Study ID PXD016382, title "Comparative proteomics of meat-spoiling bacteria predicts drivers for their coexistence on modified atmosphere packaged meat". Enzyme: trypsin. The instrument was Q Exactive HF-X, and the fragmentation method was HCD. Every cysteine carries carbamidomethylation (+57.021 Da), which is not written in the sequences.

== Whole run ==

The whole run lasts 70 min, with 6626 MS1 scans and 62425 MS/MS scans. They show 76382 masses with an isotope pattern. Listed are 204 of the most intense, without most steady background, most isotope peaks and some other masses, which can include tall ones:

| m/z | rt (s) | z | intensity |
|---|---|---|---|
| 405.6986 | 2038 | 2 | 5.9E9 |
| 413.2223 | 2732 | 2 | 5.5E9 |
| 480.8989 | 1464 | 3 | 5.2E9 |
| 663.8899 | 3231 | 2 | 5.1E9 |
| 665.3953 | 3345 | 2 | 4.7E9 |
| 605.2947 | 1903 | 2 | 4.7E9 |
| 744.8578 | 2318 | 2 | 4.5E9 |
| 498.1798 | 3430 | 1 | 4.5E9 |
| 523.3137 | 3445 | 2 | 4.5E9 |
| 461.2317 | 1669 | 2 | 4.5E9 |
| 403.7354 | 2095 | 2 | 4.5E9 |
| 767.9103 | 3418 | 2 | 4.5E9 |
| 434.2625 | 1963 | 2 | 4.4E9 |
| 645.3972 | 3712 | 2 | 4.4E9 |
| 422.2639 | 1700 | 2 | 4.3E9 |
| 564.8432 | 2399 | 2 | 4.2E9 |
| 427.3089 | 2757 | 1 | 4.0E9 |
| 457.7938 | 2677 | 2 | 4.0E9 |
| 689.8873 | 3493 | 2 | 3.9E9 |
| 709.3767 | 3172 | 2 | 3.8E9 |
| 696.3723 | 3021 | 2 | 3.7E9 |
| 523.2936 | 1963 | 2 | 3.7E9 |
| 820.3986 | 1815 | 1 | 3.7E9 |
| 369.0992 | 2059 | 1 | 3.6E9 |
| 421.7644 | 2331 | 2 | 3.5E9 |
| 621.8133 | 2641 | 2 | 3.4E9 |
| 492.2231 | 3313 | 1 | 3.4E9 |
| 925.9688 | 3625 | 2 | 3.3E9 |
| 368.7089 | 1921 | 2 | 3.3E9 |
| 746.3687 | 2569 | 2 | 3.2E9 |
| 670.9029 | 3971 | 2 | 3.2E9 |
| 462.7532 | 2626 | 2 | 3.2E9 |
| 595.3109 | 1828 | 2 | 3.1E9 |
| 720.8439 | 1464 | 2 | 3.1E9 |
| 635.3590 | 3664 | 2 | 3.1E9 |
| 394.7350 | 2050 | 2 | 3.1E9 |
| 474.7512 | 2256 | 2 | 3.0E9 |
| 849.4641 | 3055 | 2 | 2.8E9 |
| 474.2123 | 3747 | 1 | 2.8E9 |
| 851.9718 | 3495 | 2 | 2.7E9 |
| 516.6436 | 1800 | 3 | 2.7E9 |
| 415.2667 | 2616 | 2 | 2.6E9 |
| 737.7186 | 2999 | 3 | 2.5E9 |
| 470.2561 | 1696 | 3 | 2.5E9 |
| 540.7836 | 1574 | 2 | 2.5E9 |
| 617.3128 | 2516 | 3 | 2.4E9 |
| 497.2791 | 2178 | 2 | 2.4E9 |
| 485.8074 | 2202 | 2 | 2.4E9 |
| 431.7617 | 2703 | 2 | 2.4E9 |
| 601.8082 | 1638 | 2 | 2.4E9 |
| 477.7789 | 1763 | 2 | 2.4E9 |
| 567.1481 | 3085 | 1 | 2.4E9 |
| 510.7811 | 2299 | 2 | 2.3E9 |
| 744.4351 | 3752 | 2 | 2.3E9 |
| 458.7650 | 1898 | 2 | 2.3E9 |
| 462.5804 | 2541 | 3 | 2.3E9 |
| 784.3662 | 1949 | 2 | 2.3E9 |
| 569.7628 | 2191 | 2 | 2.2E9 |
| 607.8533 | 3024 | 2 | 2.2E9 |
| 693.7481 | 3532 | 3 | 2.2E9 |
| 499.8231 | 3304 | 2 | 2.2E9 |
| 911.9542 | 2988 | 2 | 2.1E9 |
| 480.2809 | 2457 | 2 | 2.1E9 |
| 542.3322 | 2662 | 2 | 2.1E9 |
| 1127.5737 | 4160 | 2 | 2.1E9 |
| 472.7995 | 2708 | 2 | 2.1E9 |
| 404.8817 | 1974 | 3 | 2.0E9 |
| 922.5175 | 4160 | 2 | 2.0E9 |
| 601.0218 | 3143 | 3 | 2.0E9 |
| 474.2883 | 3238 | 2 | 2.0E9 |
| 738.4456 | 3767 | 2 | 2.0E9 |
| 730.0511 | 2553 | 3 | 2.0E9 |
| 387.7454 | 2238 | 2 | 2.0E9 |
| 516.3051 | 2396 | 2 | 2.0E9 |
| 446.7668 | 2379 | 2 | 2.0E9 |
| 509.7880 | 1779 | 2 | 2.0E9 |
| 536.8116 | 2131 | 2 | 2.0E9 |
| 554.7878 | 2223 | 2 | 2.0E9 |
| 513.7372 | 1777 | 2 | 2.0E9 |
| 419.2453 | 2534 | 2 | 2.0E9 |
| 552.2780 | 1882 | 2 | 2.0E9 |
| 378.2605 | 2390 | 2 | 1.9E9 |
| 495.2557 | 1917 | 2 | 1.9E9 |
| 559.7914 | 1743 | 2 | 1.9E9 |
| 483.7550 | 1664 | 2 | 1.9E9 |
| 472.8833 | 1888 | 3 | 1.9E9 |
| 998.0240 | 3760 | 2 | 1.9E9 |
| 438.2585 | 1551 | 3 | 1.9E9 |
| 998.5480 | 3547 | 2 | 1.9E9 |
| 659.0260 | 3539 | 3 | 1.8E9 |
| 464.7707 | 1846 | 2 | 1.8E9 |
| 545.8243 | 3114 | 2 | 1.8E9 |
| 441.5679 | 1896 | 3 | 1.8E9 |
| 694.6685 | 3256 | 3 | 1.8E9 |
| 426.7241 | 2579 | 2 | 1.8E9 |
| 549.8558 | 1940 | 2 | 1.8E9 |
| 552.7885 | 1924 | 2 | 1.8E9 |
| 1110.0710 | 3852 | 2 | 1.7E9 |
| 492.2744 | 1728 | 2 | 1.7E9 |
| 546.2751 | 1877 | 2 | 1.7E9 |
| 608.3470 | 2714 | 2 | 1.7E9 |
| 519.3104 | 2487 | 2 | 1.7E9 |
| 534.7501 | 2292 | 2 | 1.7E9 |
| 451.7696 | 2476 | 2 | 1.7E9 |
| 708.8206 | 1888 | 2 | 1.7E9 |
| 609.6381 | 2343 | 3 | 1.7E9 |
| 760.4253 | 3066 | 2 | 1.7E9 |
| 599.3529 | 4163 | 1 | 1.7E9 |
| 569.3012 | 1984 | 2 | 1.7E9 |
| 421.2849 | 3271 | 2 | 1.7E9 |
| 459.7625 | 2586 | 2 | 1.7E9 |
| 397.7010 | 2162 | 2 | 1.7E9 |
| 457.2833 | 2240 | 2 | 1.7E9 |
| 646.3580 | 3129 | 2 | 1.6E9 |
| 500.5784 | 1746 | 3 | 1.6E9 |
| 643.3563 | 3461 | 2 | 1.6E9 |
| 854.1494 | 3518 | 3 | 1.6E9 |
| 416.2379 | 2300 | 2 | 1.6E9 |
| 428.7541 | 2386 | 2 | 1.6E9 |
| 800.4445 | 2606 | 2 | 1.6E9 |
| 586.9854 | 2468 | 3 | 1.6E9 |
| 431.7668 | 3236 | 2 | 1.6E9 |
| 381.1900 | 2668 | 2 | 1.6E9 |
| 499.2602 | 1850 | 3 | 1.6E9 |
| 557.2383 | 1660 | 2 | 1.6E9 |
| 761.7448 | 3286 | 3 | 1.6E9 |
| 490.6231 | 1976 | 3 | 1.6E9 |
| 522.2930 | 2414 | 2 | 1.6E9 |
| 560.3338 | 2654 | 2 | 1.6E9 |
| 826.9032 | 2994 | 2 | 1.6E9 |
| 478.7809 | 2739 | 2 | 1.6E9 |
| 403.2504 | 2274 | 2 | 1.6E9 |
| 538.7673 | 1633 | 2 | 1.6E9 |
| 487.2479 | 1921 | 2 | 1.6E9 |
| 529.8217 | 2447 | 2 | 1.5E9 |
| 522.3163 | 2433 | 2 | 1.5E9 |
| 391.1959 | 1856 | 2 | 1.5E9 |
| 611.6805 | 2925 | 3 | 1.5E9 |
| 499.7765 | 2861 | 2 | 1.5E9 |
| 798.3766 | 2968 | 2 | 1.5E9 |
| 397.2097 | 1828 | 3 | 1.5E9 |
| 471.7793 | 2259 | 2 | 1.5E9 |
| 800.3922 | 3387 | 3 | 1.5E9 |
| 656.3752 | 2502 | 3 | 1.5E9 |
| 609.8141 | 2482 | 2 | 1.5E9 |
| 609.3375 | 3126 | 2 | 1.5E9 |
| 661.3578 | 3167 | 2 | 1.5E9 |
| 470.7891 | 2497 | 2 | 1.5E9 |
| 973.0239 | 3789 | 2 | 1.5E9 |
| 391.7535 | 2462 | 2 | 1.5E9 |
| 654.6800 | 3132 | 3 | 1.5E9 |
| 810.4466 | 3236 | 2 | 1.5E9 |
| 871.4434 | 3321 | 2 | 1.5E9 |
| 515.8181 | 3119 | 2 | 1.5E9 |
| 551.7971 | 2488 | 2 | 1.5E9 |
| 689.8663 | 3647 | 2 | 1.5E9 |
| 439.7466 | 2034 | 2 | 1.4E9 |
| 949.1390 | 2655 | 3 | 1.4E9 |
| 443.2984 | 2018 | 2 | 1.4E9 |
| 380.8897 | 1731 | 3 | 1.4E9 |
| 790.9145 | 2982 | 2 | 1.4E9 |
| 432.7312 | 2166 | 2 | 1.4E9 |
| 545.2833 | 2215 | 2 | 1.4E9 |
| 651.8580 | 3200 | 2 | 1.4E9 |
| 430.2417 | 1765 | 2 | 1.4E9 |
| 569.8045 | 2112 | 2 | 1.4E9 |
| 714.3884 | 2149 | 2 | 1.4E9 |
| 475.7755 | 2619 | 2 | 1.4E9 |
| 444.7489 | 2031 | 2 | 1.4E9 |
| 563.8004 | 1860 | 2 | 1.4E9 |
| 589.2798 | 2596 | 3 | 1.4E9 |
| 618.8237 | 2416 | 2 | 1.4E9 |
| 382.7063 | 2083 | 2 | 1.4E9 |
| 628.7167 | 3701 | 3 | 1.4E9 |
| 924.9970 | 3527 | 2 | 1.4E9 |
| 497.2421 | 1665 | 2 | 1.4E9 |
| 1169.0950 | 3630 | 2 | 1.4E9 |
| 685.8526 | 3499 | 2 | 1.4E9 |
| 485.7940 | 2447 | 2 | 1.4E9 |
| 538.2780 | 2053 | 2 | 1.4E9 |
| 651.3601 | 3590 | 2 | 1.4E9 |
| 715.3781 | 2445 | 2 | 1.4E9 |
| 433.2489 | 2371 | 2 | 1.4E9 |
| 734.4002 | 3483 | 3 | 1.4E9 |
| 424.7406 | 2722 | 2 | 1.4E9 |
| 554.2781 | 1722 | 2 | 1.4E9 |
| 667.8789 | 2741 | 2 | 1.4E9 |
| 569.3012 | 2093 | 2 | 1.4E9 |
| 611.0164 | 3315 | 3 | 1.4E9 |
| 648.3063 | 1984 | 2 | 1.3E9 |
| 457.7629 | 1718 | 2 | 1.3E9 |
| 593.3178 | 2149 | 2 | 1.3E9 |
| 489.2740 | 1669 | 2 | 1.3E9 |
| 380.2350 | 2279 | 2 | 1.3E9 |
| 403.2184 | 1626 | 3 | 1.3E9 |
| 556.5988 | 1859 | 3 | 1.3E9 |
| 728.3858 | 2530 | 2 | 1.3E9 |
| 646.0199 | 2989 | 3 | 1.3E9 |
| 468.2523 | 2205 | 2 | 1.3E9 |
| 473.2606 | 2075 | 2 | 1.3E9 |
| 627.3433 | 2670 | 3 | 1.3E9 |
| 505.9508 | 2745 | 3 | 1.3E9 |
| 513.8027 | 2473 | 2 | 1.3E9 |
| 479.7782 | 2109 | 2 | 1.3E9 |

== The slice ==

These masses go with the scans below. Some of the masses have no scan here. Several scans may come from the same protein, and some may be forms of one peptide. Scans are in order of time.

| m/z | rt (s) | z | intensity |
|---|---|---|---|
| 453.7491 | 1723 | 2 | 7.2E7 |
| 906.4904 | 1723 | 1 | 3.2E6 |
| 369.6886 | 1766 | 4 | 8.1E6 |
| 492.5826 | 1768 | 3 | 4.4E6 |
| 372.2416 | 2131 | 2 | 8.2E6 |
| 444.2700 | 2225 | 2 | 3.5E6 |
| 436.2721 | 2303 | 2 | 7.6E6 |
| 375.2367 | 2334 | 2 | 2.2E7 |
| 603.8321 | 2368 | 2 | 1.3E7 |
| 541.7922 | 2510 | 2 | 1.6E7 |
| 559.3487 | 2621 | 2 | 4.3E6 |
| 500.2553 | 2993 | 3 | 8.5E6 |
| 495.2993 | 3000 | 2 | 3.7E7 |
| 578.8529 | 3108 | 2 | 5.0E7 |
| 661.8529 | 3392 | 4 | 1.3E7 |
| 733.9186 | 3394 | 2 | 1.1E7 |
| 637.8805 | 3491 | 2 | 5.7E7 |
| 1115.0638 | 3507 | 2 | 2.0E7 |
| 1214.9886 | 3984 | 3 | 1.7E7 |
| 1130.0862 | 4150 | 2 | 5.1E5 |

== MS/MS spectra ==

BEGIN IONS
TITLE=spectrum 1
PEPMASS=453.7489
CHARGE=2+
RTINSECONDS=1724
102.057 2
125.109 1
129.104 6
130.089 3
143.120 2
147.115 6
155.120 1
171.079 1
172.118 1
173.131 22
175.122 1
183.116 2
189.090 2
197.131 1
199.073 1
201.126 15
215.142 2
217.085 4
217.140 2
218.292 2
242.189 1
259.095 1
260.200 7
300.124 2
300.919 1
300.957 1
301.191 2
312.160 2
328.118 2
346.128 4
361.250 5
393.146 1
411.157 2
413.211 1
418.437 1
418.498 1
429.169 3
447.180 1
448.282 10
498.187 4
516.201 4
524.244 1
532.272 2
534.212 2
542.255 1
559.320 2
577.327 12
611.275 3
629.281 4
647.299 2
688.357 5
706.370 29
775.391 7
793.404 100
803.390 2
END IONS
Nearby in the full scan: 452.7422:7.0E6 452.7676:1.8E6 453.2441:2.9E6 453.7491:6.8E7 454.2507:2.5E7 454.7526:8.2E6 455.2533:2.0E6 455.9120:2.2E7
Candidate: ISEESTLK
Match confidence: 99%
Interpreted peaks: immonium E = 102.057; y1-H2O = 129.104; y1-NH3 = 130.089; y1 = 147.115; internal ST-H2O = 171.079; a2 = 173.131; b2-H2O = 183.116; internal ST = 189.090; internal TL-H2O = 197.131; internal SE-H2O = 199.073; b2 = 201.126; internal TL = 215.142; internal SE = 217.085; y2-H2O = 242.189; internal EE = 259.095; y2 = 260.200; b3-H2O = 312.160; internal SEE-H2O = 328.118; internal SEE = 346.128; y3 = 361.250; internal EEST = 447.180; y4 = 448.282; y5-H2O = 559.320; y5 = 577.327; b6-H2O = 629.281; b6 = 647.299; y6-H2O = 688.357; y6 = 706.370; y7-H2O = 775.391; y7 = 793.404

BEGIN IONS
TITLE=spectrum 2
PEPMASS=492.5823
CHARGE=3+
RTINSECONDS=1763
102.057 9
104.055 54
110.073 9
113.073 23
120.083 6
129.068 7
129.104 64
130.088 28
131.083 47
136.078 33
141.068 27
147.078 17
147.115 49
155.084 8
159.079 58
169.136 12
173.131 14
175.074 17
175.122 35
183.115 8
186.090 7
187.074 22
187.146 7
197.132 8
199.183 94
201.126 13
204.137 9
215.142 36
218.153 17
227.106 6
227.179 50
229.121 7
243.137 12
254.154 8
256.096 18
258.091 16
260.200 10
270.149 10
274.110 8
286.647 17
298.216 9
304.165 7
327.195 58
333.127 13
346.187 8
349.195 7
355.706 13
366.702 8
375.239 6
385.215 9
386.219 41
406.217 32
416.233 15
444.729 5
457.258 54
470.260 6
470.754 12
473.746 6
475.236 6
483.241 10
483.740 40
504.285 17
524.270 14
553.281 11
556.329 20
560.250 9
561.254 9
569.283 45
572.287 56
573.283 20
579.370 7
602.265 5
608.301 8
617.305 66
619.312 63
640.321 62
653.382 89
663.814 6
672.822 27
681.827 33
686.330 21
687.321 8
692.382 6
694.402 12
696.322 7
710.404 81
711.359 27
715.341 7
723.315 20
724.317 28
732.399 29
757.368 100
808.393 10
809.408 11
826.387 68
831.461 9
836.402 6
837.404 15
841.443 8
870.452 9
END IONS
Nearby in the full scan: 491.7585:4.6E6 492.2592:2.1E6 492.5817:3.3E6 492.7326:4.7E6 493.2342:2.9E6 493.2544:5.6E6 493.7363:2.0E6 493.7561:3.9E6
Candidate: IEGETDHDYLKR
Match confidence: 90%
Interpreted peaks: immonium E = 102.057; immonium H = 110.073; immonium Y = 136.078; y1 = 175.122; a2 = 215.142; b2 = 243.137; y6++ = 416.233; y7++ = 473.746; y8++ = 524.270; y4 = 579.370; y10-H2O++ = 608.301; y10++ = 617.305; y11-H2O++ = 672.822; y11++ = 681.827; y5 = 694.402; y6 = 831.461
Another precursor seems to contribute: IIANPEGNR, 2+, precursor 492.27. Ions: b2 = 227.179; b3 = 298.216; y3 = 346.187; y4 = 475.236; y5 = 572.287; y6 = 686.330; y7 = 757.368; y8 = 870.452

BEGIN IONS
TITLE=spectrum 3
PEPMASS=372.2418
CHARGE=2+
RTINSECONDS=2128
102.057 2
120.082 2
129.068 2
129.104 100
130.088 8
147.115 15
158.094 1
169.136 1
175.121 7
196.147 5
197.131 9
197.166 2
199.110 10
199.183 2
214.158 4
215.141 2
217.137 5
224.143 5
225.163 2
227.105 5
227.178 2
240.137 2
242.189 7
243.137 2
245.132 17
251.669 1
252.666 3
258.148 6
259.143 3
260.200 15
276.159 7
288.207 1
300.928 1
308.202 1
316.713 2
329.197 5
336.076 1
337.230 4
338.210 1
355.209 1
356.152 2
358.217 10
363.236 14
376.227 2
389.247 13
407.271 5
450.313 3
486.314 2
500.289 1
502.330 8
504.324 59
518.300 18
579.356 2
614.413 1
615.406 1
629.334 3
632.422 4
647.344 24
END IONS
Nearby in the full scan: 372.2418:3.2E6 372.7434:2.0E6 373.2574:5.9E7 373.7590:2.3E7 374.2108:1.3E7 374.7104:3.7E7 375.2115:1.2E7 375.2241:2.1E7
Candidate: ELAGIIK
Match confidence: 35%
Interpreted peaks: a1 = 102.057; y1-NH3 = 130.088; y1 = 147.115; a2 = 215.141; b2 = 243.137; y2 = 260.200; prec-H2O++ = 363.236; b6-H2O = 579.356; y6 = 614.413

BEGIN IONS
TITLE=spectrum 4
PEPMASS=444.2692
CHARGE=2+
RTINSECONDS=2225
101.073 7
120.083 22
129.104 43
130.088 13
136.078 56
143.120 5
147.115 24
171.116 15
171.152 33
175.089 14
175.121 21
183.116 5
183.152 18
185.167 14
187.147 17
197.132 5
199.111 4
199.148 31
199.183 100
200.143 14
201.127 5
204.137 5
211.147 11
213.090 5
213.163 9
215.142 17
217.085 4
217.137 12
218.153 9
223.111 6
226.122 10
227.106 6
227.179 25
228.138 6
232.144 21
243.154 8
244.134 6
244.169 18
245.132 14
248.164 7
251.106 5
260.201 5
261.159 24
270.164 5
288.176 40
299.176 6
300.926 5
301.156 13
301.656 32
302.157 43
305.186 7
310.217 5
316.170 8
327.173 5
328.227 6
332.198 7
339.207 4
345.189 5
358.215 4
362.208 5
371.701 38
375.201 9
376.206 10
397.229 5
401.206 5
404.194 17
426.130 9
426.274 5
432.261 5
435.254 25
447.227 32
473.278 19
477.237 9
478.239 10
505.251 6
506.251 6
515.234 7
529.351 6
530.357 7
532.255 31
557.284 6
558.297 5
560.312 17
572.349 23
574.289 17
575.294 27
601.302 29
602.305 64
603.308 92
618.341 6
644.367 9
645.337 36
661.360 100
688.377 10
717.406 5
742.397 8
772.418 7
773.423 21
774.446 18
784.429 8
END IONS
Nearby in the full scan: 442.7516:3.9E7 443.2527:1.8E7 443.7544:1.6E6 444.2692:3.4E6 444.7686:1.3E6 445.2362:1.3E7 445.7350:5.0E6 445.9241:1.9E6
Candidate: LITLENGK
Match confidence: 50%
Other contenders: LITIENGK, 50%
The I/L forms fit the peaks equally well.
Interpreted peaks for the first candidate: y1-H2O = 129.104; y1-NH3 = 130.088; y1 = 147.115; a2 = 199.183; y2 = 204.137; b2 = 227.179; y3-NH3 = 301.156; b3-H2O = 310.217; b3 = 328.227; y4 = 447.227; y5 = 560.312; y6 = 661.360; y7 = 774.446

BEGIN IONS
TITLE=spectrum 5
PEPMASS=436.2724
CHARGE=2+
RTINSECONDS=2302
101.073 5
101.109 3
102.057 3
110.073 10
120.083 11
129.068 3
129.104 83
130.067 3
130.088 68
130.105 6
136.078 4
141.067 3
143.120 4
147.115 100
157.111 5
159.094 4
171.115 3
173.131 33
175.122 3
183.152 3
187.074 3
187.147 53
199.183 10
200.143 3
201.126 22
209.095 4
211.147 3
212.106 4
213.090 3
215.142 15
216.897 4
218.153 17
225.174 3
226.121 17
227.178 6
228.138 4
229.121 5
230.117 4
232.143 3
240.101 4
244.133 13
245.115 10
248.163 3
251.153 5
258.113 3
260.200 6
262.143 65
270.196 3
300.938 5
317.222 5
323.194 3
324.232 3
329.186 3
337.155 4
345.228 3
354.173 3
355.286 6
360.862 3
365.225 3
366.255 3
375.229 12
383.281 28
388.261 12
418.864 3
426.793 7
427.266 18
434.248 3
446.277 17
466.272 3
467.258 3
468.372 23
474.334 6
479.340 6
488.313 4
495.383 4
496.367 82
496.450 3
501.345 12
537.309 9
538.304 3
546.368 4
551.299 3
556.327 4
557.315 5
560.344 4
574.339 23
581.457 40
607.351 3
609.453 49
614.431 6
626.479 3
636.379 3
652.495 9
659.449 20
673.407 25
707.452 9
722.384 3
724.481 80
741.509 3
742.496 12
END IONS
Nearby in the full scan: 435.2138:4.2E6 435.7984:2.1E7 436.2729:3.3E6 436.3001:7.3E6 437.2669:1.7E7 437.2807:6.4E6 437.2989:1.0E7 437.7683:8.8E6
Candidate: QEILAVAK
Match confidence: 99%
Interpreted peaks: a1 = 101.073; immonium K = 101.109; immonium E = 102.057; y1-H2O = 129.104; y1-NH3 = 130.088; y1 = 147.115; y2-H2O = 200.143; y2-NH3 = 201.126; y2 = 218.153; a2 = 230.117; b2-H2O = 240.101; b2 = 258.113; y3 = 317.222; b3-NH3 = 354.173; y4 = 388.261; prec-H2O++ = 427.266; b4-H2O = 466.272; b4-NH3 = 467.258; y5 = 501.345; b5-H2O = 537.309; y6 = 614.431; b6-H2O = 636.379

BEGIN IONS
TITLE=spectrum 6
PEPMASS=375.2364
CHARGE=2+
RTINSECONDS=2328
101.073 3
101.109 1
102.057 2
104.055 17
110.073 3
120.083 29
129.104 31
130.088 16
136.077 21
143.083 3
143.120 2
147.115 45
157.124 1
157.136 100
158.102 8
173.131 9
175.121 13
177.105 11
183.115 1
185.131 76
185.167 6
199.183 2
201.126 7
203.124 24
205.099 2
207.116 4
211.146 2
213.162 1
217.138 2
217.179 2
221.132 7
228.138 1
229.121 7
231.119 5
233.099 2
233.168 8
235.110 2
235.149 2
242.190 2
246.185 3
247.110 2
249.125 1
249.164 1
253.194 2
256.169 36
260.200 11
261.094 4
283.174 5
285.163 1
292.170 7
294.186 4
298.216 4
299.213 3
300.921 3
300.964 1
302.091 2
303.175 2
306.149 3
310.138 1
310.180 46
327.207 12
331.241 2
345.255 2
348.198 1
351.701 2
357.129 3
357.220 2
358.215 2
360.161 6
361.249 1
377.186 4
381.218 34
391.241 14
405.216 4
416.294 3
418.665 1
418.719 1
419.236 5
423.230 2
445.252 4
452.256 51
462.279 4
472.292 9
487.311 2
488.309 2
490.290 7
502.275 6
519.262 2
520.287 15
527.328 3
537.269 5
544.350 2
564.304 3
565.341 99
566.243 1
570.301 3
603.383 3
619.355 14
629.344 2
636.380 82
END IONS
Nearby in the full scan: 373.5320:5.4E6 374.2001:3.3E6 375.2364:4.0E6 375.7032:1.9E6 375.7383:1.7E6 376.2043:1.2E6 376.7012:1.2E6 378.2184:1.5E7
Candidate: LALAAYK
Match confidence: 99%
Interpreted peaks: immonium K = 101.109; y1-H2O = 129.104; y1-NH3 = 130.088; immonium Y = 136.077; internal AA = 143.083; y1 = 147.115; a2 = 157.136; b2 = 185.131; internal AY-CO = 207.116; internal AY = 235.110; internal ALA = 256.169; y5++ = 283.174; y2-H2O = 292.170; b3 = 298.216; internal AAY = 306.149; y2 = 310.180; internal ALAA = 327.207; y3 = 381.218; internal LAAY = 419.236; y4 = 452.256; y5 = 565.341; y6-NH3 = 619.355; y6 = 636.380

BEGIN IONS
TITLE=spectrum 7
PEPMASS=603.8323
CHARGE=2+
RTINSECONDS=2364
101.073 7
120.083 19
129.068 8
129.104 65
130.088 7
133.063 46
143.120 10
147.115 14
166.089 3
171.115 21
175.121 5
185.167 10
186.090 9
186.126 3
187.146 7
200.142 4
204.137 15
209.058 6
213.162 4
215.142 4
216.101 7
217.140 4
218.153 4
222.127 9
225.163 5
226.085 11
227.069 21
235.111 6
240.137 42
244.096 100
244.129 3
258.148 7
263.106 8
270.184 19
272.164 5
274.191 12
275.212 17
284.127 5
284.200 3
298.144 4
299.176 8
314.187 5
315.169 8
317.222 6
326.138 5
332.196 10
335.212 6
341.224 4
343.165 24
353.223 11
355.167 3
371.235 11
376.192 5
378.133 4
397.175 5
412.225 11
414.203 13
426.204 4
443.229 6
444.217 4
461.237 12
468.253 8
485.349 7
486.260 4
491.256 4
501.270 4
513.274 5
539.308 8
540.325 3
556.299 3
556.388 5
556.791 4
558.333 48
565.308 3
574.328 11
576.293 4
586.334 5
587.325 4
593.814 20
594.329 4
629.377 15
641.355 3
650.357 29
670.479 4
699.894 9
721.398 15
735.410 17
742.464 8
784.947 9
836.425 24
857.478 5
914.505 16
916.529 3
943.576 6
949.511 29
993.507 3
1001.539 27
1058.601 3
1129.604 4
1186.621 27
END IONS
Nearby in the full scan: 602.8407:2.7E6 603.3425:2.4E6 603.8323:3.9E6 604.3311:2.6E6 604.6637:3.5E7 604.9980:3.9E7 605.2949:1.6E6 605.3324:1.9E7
Candidate: EKLDFIEQGK
Match confidence: 99%
Interpreted peaks: immonium Q = 101.073; immonium F = 120.083; y1-H2O = 129.104; y1-NH3 = 130.088; y1 = 147.115; y2-H2O = 186.126; y2 = 204.137; b2-H2O = 240.137; b2 = 258.148; y3-H2O = 314.187; y3-NH3 = 315.169; y3 = 332.196; b3-H2O = 353.223; b3 = 371.235; internal LDF = 376.192; y4-H2O = 443.229; y4-NH3 = 444.217; y4 = 461.237; b4-H2O = 468.253; b4 = 486.260; y9++ = 539.308; y5 = 574.328; y6 = 721.398; y7 = 836.425; y8 = 949.511

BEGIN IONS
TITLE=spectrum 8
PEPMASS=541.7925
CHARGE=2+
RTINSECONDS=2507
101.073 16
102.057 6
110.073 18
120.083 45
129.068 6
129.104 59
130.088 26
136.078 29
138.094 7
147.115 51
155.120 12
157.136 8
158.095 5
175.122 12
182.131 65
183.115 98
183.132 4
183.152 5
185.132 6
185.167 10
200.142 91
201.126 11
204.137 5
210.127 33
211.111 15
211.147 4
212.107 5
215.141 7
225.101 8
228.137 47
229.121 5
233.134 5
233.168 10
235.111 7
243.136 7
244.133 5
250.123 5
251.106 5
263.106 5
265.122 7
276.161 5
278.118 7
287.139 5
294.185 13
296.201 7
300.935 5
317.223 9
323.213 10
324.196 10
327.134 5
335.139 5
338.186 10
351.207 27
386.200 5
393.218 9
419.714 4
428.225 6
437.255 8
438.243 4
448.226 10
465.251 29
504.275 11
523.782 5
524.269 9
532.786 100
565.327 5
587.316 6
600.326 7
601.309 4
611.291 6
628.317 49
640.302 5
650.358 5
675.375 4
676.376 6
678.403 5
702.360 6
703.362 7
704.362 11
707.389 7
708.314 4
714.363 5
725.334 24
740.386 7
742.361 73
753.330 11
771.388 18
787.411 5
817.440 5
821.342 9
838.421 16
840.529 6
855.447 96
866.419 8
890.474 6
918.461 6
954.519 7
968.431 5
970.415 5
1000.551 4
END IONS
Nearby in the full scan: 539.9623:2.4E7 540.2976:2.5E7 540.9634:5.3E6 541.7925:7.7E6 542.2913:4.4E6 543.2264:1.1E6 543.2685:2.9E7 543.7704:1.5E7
Candidate: QVLNYNGFK
Match confidence: 99%
Interpreted peaks: a1 = 101.073; immonium F = 120.083; y1-H2O = 129.104; y1-NH3 = 130.088; immonium Y = 136.078; y1 = 147.115; a2 = 200.142; b2-H2O = 210.127; b2-NH3 = 211.111; b2 = 228.137; internal NY-CO = 250.123; internal NY = 278.118; y2 = 294.185; b3-H2O = 323.213; b3-NH3 = 324.196; internal YNG = 335.139; y3 = 351.207; y7-NH3++ = 419.714; y7++ = 428.225; b4-H2O = 437.255; b4-NH3 = 438.243; y4-NH3 = 448.226; y4 = 465.251; prec-H2O++ = 532.786; b5-H2O = 600.326; b5-NH3 = 601.309; y5-NH3 = 611.291; y5 = 628.317; b6-H2O = 714.363; y6-NH3 = 725.334; y6 = 742.361; b7-H2O = 771.388; y7-NH3 = 838.421; y7 = 855.447; b8-H2O = 918.461; y8 = 954.519

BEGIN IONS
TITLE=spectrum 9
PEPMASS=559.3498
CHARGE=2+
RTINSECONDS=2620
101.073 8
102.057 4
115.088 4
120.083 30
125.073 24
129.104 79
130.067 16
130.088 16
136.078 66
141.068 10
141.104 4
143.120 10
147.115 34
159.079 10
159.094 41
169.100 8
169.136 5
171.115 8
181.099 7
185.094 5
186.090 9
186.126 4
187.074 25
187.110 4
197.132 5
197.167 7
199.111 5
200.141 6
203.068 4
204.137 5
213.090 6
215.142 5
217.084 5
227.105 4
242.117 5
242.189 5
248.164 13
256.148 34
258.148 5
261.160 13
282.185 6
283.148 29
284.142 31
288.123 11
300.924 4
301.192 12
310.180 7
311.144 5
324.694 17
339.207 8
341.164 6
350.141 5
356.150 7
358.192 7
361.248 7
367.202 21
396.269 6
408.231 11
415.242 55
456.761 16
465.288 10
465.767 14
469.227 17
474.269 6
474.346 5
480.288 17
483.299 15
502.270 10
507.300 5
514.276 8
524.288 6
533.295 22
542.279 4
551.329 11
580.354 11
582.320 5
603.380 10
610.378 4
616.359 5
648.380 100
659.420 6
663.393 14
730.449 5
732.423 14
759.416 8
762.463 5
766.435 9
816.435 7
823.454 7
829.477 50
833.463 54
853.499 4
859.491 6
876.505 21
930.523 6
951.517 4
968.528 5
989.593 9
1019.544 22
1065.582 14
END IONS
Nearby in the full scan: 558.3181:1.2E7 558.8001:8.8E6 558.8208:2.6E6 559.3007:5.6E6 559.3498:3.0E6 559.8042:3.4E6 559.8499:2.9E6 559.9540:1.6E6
Candidate: KINVGVVFGGK
Match confidence: 90%
Interpreted peaks: immonium F = 120.083; y1-H2O = 129.104; y1-NH3 = 130.088; y1 = 147.115; y2-H2O = 186.126; y2-NH3 = 187.110; y2 = 204.137; b2 = 242.189; y3 = 261.160; b3-NH3 = 339.207; y4 = 408.231; y5 = 507.300; y7 = 663.393; y8 = 762.463; y9 = 876.505; y10 = 989.593
Another precursor seems to contribute: YFSDVPDATAHVNLK, 3+, precursor 559.62. Ions: b2 = 311.144; y5 = 610.378; y8 = 853.499; y9 = 968.528; y10 = 1065.582

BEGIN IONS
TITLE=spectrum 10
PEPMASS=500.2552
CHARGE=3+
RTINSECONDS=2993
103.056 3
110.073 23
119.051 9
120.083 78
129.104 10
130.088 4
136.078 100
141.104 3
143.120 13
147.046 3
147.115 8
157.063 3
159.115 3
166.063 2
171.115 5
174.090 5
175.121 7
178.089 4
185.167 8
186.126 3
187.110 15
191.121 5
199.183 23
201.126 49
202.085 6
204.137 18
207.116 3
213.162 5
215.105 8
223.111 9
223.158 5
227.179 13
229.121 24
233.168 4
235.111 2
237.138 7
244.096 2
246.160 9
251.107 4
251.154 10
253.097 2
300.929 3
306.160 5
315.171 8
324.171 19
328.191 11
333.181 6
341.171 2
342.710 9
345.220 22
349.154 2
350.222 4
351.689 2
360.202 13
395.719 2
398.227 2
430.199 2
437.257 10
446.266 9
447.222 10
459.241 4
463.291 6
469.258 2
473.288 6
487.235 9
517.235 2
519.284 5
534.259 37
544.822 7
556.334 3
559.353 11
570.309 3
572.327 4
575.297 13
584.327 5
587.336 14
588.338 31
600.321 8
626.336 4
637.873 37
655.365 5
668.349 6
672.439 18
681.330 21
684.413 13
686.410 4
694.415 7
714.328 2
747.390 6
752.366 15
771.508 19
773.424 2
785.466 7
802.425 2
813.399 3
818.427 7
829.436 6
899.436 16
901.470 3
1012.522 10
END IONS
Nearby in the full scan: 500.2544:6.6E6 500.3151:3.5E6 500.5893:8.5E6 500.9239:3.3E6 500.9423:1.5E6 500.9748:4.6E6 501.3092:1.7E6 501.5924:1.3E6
Candidate: YSVHLFAFSNEGK
Match confidence: 99%
Interpreted peaks: immonium H = 110.073; immonium F = 120.083; y1-H2O = 129.104; y1-NH3 = 130.088; immonium Y = 136.078; y1 = 147.115; internal SN-CO = 174.090; y2-H2O = 186.126; y2-NH3 = 187.110; internal SN = 202.085; y2 = 204.137; internal FS-CO = 207.116; a2 = 223.111; internal HL-CO = 223.158; internal FS = 235.111; internal VH = 237.138; internal NE = 244.096; b2 = 251.107; internal HL = 251.154; internal SVH-H2O = 306.160; y3-H2O = 315.171; internal SVH = 324.171; y3 = 333.181; y6++ = 341.171; internal FSN = 349.154; internal VHL = 350.222; internal HLF = 398.227; y4-NH3 = 430.199; internal SVHL = 437.257; y4 = 447.222; a4 = 459.241; b4 = 487.235; y5-NH3 = 517.235; y5 = 534.259; a5 = 572.327; y10++ = 575.297; b5 = 600.321; y12++ = 668.349; y6 = 681.330; b6 = 747.390; y7 = 752.366; b7 = 818.427; y8 = 899.436; y9 = 1012.522

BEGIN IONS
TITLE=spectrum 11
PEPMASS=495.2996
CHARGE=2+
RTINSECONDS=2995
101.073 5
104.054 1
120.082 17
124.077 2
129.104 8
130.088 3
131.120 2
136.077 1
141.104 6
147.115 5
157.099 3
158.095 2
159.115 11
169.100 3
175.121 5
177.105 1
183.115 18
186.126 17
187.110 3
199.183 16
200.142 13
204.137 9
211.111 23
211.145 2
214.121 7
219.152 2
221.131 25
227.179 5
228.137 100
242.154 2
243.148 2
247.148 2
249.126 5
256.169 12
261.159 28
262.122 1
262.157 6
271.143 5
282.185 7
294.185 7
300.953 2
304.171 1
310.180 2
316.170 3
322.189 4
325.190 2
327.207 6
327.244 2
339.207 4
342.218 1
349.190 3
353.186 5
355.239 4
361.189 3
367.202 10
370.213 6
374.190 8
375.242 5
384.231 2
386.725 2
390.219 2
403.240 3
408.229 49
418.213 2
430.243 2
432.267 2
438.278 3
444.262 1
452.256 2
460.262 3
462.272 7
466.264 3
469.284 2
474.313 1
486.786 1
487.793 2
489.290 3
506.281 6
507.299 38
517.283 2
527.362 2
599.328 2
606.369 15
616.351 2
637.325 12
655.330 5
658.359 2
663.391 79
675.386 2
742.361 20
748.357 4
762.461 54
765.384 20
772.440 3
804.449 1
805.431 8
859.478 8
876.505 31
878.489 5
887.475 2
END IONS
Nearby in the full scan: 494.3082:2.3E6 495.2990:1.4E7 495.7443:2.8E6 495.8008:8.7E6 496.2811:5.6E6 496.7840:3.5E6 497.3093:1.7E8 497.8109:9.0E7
Against scan 9, the neutral mass is about 128.10 Da lighter. Shared peaks include that scan's y1, y2, y3, y4, y5, y7, y8 and y9.
Candidate: INVGVVFGGK
Match confidence: 99%
Interpreted peaks: immonium F = 120.082; y1-H2O = 129.104; y1-NH3 = 130.088; y1 = 147.115; internal VG = 157.099; y2-H2O = 186.126; y2-NH3 = 187.110; a2 = 200.142; y2 = 204.137; b2-NH3 = 211.111; internal NV = 214.121; internal VF-CO = 219.152; b2 = 228.137; y3-H2O = 243.148; internal VF = 247.148; internal VGV = 256.169; y3 = 261.159; internal FGG = 262.122; internal NVG = 271.143; internal VFG = 304.171; b3-NH3 = 310.180; b3 = 327.207; internal VFGG = 361.189; b4-NH3 = 367.202; internal NVGV = 370.213; b4 = 384.231; y4-H2O = 390.219; internal GVVF = 403.240; y4 = 408.229; y9-NH3++ = 430.243; prec-NH3++ = 486.786; y5 = 507.299; y6 = 606.369; y7 = 663.391; y8 = 762.461; y9-NH3 = 859.478; y9 = 876.505
Another precursor seems to contribute: LLQMMLSR, 2+, precursor 496.28. Ions: y1 = 175.121; b2 = 227.179; b3 = 355.239; y3 = 375.242; y4 = 506.281; y5 = 637.325; y6 = 765.384

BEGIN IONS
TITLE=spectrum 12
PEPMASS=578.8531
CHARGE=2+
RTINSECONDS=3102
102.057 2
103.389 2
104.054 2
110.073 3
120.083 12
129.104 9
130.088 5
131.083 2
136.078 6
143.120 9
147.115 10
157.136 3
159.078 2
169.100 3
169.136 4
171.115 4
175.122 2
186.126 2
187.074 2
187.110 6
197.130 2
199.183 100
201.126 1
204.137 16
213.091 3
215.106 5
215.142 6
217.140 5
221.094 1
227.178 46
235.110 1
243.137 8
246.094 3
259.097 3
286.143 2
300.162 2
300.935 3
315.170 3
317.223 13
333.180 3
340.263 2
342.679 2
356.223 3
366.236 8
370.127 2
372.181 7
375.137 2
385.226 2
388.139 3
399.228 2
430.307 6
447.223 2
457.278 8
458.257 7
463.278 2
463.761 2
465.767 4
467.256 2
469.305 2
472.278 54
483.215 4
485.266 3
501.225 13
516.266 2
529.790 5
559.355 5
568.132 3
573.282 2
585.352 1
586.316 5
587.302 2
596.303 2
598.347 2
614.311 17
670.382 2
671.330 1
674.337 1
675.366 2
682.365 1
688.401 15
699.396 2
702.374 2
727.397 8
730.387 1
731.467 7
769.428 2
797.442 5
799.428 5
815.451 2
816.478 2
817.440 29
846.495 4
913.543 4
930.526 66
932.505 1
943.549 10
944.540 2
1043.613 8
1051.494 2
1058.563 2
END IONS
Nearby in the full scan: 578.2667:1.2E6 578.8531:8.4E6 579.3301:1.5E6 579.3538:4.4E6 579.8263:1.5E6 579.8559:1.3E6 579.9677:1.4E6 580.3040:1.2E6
Candidate: IIIEEELIGK
Match confidence: 99%
Interpreted peaks: immonium E = 102.057; y1-H2O = 129.104; y1-NH3 = 130.088; internal IG-CO = 143.120; y1 = 147.115; internal IG = 171.115; y2-H2O = 186.126; y2-NH3 = 187.110; a2 = 199.183; y2 = 204.137; internal IE-CO = 215.142; b2 = 227.178; internal IE = 243.137; internal EE = 259.097; y3 = 317.223; b3 = 340.263; internal IIE = 356.223; internal EEE-H2O = 370.127; internal IEE = 372.181; internal EEE = 388.139; y4 = 430.307; y8++ = 465.767; b4 = 469.305; internal IIEE = 485.266; internal IEEE = 501.225; y5 = 559.355; b5 = 598.347; y6-H2O = 670.382; y6 = 688.401; b6 = 727.397; y7-H2O = 799.428; y7 = 817.440; y8 = 930.526; y9 = 1043.613

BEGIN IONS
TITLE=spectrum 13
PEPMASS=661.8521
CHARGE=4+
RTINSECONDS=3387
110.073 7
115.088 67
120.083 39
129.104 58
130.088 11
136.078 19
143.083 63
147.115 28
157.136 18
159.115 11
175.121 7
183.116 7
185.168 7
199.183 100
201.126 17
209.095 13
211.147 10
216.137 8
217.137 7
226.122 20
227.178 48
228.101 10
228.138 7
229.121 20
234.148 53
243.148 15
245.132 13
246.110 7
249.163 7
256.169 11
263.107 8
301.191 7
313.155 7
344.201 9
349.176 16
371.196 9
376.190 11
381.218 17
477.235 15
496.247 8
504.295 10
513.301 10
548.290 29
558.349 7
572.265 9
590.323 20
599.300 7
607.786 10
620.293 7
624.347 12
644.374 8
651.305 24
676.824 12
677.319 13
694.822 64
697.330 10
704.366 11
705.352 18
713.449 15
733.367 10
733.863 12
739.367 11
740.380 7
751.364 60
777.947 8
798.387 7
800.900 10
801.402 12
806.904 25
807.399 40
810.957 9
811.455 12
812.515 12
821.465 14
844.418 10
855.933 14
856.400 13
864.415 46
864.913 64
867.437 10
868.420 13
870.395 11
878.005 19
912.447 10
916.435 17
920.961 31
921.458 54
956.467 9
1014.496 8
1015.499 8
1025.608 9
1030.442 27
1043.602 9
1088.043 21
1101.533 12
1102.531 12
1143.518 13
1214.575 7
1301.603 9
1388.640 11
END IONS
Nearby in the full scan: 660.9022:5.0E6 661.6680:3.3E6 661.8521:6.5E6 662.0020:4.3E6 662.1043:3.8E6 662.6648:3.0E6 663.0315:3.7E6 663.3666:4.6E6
Candidate: LLNKPFVGSSVLSSALCMDKDFSK via the M+1 peak
Match confidence: 99%
Interpreted peaks: immonium F = 120.083; y1-H2O = 129.104; y1-NH3 = 130.088; y1 = 147.115; a2 = 199.183; y2-H2O = 216.137; b2 = 227.178; internal SSA-H2O = 228.101; y2 = 234.148; internal SSA = 246.110; internal PFV = 344.201; y3 = 381.218; y4 = 496.247; b10-H2O++ = 513.301; y9++ = 572.265; y10++ = 607.786; y5 = 624.347; y11++ = 651.305; y12++ = 694.822; b6 = 713.449; y6 = 739.367; y13++ = 751.364; y14++ = 800.900; y14++ 13C = 801.402; b7 = 812.515; y15++ = 844.418; y17++ = 916.435; y8 = 1030.442; b10 = 1043.602; y20++ = 1088.043; y9 = 1143.518; y10 = 1214.575; y11 = 1301.603; y12 = 1388.640

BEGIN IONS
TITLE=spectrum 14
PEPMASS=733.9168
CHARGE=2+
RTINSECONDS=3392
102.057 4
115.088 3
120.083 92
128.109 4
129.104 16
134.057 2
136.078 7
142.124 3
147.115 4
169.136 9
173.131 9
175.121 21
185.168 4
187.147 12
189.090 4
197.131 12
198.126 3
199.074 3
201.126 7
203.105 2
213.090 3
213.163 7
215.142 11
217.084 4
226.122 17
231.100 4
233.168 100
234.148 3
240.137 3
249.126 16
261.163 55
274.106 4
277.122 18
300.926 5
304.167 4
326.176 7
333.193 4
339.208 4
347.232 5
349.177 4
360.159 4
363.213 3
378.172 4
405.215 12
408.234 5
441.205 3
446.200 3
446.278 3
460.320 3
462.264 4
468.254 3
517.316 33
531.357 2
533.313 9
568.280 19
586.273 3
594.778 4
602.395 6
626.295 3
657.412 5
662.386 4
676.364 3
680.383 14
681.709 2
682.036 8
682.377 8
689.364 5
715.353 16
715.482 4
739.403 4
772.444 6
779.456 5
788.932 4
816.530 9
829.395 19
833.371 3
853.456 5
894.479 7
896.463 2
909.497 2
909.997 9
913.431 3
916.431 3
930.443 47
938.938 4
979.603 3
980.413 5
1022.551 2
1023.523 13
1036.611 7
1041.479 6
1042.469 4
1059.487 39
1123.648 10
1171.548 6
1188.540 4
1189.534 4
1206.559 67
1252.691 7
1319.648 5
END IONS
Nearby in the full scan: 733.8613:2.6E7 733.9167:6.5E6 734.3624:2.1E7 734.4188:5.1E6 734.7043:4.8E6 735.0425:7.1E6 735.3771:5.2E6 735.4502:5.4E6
Candidate: ITESGYTIAAILSK
Match confidence: 90%
Interpreted peaks: immonium E = 102.057; y1-H2O = 129.104; immonium Y = 136.078; y1 = 147.115; a2 = 187.147; b2-H2O = 197.131; b2 = 215.142; y2 = 234.148; b3-H2O = 326.176; y3 = 347.232; y4 = 460.320; y5 = 531.357; y6 = 602.395; y7 = 715.482; y8 = 816.530; y9 = 979.603; y10 = 1036.611; y11 = 1123.648; y12 = 1252.691
Another precursor seems to contribute: FLFETNFYTER, 2+, precursor 733.86. Ions: y1 = 175.121; b2 = 261.163; y2 = 304.167; y3 = 405.215; b3 = 408.234; y4 = 568.280; y5 = 715.353; y6 = 829.395; y7 = 930.443; y8 = 1059.487; y9 = 1206.559; y10 = 1319.648

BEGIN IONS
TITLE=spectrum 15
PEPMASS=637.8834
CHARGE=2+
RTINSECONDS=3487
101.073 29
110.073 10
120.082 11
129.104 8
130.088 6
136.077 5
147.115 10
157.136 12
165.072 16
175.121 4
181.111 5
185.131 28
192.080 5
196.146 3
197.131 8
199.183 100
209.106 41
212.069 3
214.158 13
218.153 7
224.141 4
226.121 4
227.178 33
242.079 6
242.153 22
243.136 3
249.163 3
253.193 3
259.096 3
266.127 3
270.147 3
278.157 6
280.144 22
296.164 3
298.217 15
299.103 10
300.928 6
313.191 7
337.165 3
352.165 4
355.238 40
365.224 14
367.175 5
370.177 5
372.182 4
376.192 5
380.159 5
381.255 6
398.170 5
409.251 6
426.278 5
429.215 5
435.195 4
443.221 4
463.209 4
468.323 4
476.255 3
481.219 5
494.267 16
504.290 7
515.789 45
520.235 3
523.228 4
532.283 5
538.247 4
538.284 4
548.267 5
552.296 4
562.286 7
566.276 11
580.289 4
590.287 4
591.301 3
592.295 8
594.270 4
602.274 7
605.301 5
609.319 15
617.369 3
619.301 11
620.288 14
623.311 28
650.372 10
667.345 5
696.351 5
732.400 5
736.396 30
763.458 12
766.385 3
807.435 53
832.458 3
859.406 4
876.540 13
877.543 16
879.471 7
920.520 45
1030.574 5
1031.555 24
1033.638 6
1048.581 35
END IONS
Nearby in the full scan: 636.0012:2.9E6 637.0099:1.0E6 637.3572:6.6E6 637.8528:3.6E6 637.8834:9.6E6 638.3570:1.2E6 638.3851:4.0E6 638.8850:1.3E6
Candidate: LIQLALEEFAK
Match confidence: 99%
Interpreted peaks: immonium Q = 101.073; immonium F = 120.082; y1-H2O = 129.104; y1-NH3 = 130.088; y1 = 147.115; internal LA-CO = 157.136; internal LA = 185.131; a2 = 199.183; internal IQ-CO = 214.158; y2 = 218.153; b2 = 227.178; internal IQ = 242.153; internal LE = 243.136; internal EE = 259.096; internal LAL = 298.217; internal QLA = 313.191; b3 = 355.238; y3 = 365.224; internal LEE = 372.182; internal IQLA = 426.278; internal ALEE = 443.221; b4 = 468.323; y4-H2O = 476.255; y4 = 494.267; y9-H2O++ = 515.789; y5-H2O = 605.301; y5 = 623.311; y6 = 736.396; y7 = 807.435; y8 = 920.520; y9-H2O = 1030.574; y9-NH3 = 1031.555; y9 = 1048.581

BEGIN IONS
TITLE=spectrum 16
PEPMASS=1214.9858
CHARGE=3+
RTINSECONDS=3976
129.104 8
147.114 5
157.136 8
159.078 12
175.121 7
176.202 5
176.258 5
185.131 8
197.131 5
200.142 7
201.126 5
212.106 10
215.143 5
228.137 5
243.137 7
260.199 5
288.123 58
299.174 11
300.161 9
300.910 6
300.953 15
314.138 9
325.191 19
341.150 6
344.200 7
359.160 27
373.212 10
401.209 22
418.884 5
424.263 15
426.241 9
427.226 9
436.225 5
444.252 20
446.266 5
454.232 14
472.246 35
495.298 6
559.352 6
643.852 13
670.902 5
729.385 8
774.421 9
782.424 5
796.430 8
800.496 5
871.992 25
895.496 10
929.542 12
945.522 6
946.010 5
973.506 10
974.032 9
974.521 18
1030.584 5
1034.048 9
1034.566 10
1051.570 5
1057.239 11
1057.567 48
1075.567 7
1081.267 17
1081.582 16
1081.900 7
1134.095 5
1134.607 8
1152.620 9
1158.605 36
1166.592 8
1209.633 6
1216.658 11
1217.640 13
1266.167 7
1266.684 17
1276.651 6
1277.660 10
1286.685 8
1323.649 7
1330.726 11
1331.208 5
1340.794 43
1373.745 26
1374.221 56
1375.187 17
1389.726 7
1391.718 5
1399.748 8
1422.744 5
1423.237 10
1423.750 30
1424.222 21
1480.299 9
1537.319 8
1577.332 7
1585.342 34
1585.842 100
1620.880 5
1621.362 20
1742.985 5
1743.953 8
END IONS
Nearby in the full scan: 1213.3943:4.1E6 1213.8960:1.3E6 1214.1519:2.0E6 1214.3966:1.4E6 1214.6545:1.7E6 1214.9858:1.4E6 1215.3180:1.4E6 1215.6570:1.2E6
Candidate: TGEIAPDLVSQVENELGFPVFIKPANQGSSVGVSR via the M+1 peak
Match confidence: 80%
Other contenders: TGEIAPDLVSQVEN[+0.9840]ELGFPVFIKPANQGSSVGVSR, 10%
The extra dalton could be deamidation or an isotope peak.
Interpreted peaks for the first candidate: b2 = 159.078; y1 = 175.121; b3 = 288.123; internal GEI = 300.161; y3-NH3 = 344.200; a4 = 373.212; b4 = 401.209; a5 = 444.252; b5-H2O = 454.232; b5 = 472.246; y13++ = 643.852; y17++ = 871.992; y18++ = 945.522; y19++ = 974.032; y20++ = 1030.584; y12 = 1158.605; y23++ = 1216.658; y24++ = 1266.167; y13 = 1286.685; y26++ = 1373.745; y27++ = 1423.237; y27++ 13C = 1423.750; y29++ = 1537.319; y30-NH3++ = 1577.332; y30++ = 1585.842; y31++ = 1621.362; y17 = 1742.985

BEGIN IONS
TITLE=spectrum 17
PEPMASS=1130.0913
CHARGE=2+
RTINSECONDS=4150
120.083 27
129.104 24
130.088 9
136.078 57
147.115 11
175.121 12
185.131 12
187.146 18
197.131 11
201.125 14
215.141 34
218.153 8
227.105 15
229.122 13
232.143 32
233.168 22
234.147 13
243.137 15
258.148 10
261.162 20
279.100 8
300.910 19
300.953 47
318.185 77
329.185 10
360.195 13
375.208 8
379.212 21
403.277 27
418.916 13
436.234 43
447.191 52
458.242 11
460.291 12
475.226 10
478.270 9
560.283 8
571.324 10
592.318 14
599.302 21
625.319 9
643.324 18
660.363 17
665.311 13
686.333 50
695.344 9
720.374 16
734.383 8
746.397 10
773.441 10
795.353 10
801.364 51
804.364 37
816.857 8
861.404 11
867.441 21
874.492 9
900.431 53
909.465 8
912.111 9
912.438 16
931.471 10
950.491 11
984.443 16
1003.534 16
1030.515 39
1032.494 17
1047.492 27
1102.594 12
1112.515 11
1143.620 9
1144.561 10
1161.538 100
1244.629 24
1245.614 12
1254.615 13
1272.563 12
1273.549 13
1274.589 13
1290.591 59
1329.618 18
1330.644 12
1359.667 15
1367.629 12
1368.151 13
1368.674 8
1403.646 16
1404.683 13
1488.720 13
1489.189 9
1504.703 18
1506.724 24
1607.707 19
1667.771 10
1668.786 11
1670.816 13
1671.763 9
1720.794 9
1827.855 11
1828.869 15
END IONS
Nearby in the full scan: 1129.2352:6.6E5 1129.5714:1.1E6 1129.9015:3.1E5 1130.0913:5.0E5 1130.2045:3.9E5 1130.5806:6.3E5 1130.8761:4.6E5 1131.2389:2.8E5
Candidate: IFGIGTYFDTIYFQNMLSK via the M+1 peak
Match confidence: 90%
Interpreted peaks: immonium F = 120.083; y1-H2O = 129.104; y1-NH3 = 130.088; immonium Y = 136.078; y1 = 147.115; a2 = 233.168; y2 = 234.147; b2 = 261.162; b3 = 318.185; internal GIGT = 329.185; y4 = 478.270; b6-H2O = 571.324; y5 = 592.318; y6 = 720.374; b7-H2O = 734.383; y7 = 867.441; y8 = 1030.515; y10 = 1244.629; y11 = 1359.667; y12-H2O = 1488.720; y12 = 1506.724; y15 = 1827.855; y15 13C = 1828.869

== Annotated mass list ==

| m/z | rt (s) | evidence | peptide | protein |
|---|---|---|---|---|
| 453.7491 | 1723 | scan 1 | ISEESTLK | ddl |
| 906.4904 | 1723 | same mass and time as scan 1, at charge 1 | ISEESTLK | ddl |
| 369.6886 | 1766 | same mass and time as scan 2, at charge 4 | IEGETDHDYLKR | Lactate dehydrogenase (A0AAW9K6J4) |
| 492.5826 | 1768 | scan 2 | IEGETDHDYLKR | Lactate dehydrogenase (A0AAW9K6J4) |
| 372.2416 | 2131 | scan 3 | ELAGIIK (only a guess) | - |
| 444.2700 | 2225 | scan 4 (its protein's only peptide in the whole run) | LITLENGK (I or L uncertain) | iolA (rests on one peptide) |
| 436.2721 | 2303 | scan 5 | QEILAVAK | Lactate dehydrogenase (A0AAW9K6J4) |
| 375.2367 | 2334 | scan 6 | LALAAYK | ddl |
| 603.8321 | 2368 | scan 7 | EKLDFIEQGK | Lactate dehydrogenase (A0AAW9K6J4) |
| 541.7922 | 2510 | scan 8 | QVLNYNGFK | ddl |
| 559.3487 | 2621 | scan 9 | KINVGVVFGGK | ddl |
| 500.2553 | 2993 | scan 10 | YSVHLFAFSNEGK | ddl |
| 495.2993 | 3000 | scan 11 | INVGVVFGGK | ddl |
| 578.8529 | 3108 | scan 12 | IIIEEELIGK | ddl |
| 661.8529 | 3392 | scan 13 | LLNKPFVGSSVLSSALCMDKDFSK via the M+1 peak | ddl |
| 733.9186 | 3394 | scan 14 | ITESGYTIAAILSK | Lactate dehydrogenase (A0AAW9K6J4) |
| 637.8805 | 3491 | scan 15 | LIQLALEEFAK | ddl |
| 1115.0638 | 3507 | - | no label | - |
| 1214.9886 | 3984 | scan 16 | TGEIAPDLVSQVENELGFPVFIKPANQGSSVGVSR via the M+1 peak (uncertain) | ddl |
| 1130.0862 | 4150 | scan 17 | IFGIGTYFDTIYFQNMLSK via the M+1 peak | Lactate dehydrogenase (A0AAW9K6J4) |

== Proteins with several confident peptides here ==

- Scans 1, 6, 8, 9, 10, 11, 12, 13, 15 and 16: 10 peptides of D-alanine--D-alanine ligase (ddl, A0AAW9K9A8). These scans cover residues 4-14, 37-49, 114-146, 155-189, 210-219, 267-274, 278-284 and 339-349 of its 363 residues.
- Scans 2, 5, 7, 14 and 17: 5 peptides of Lactate dehydrogenase (RAK27_16760, A0AAW9K6J4). These scans cover residues 85-96, 142-160, 228-241, 295-302 and 306-315 of its 315 residues.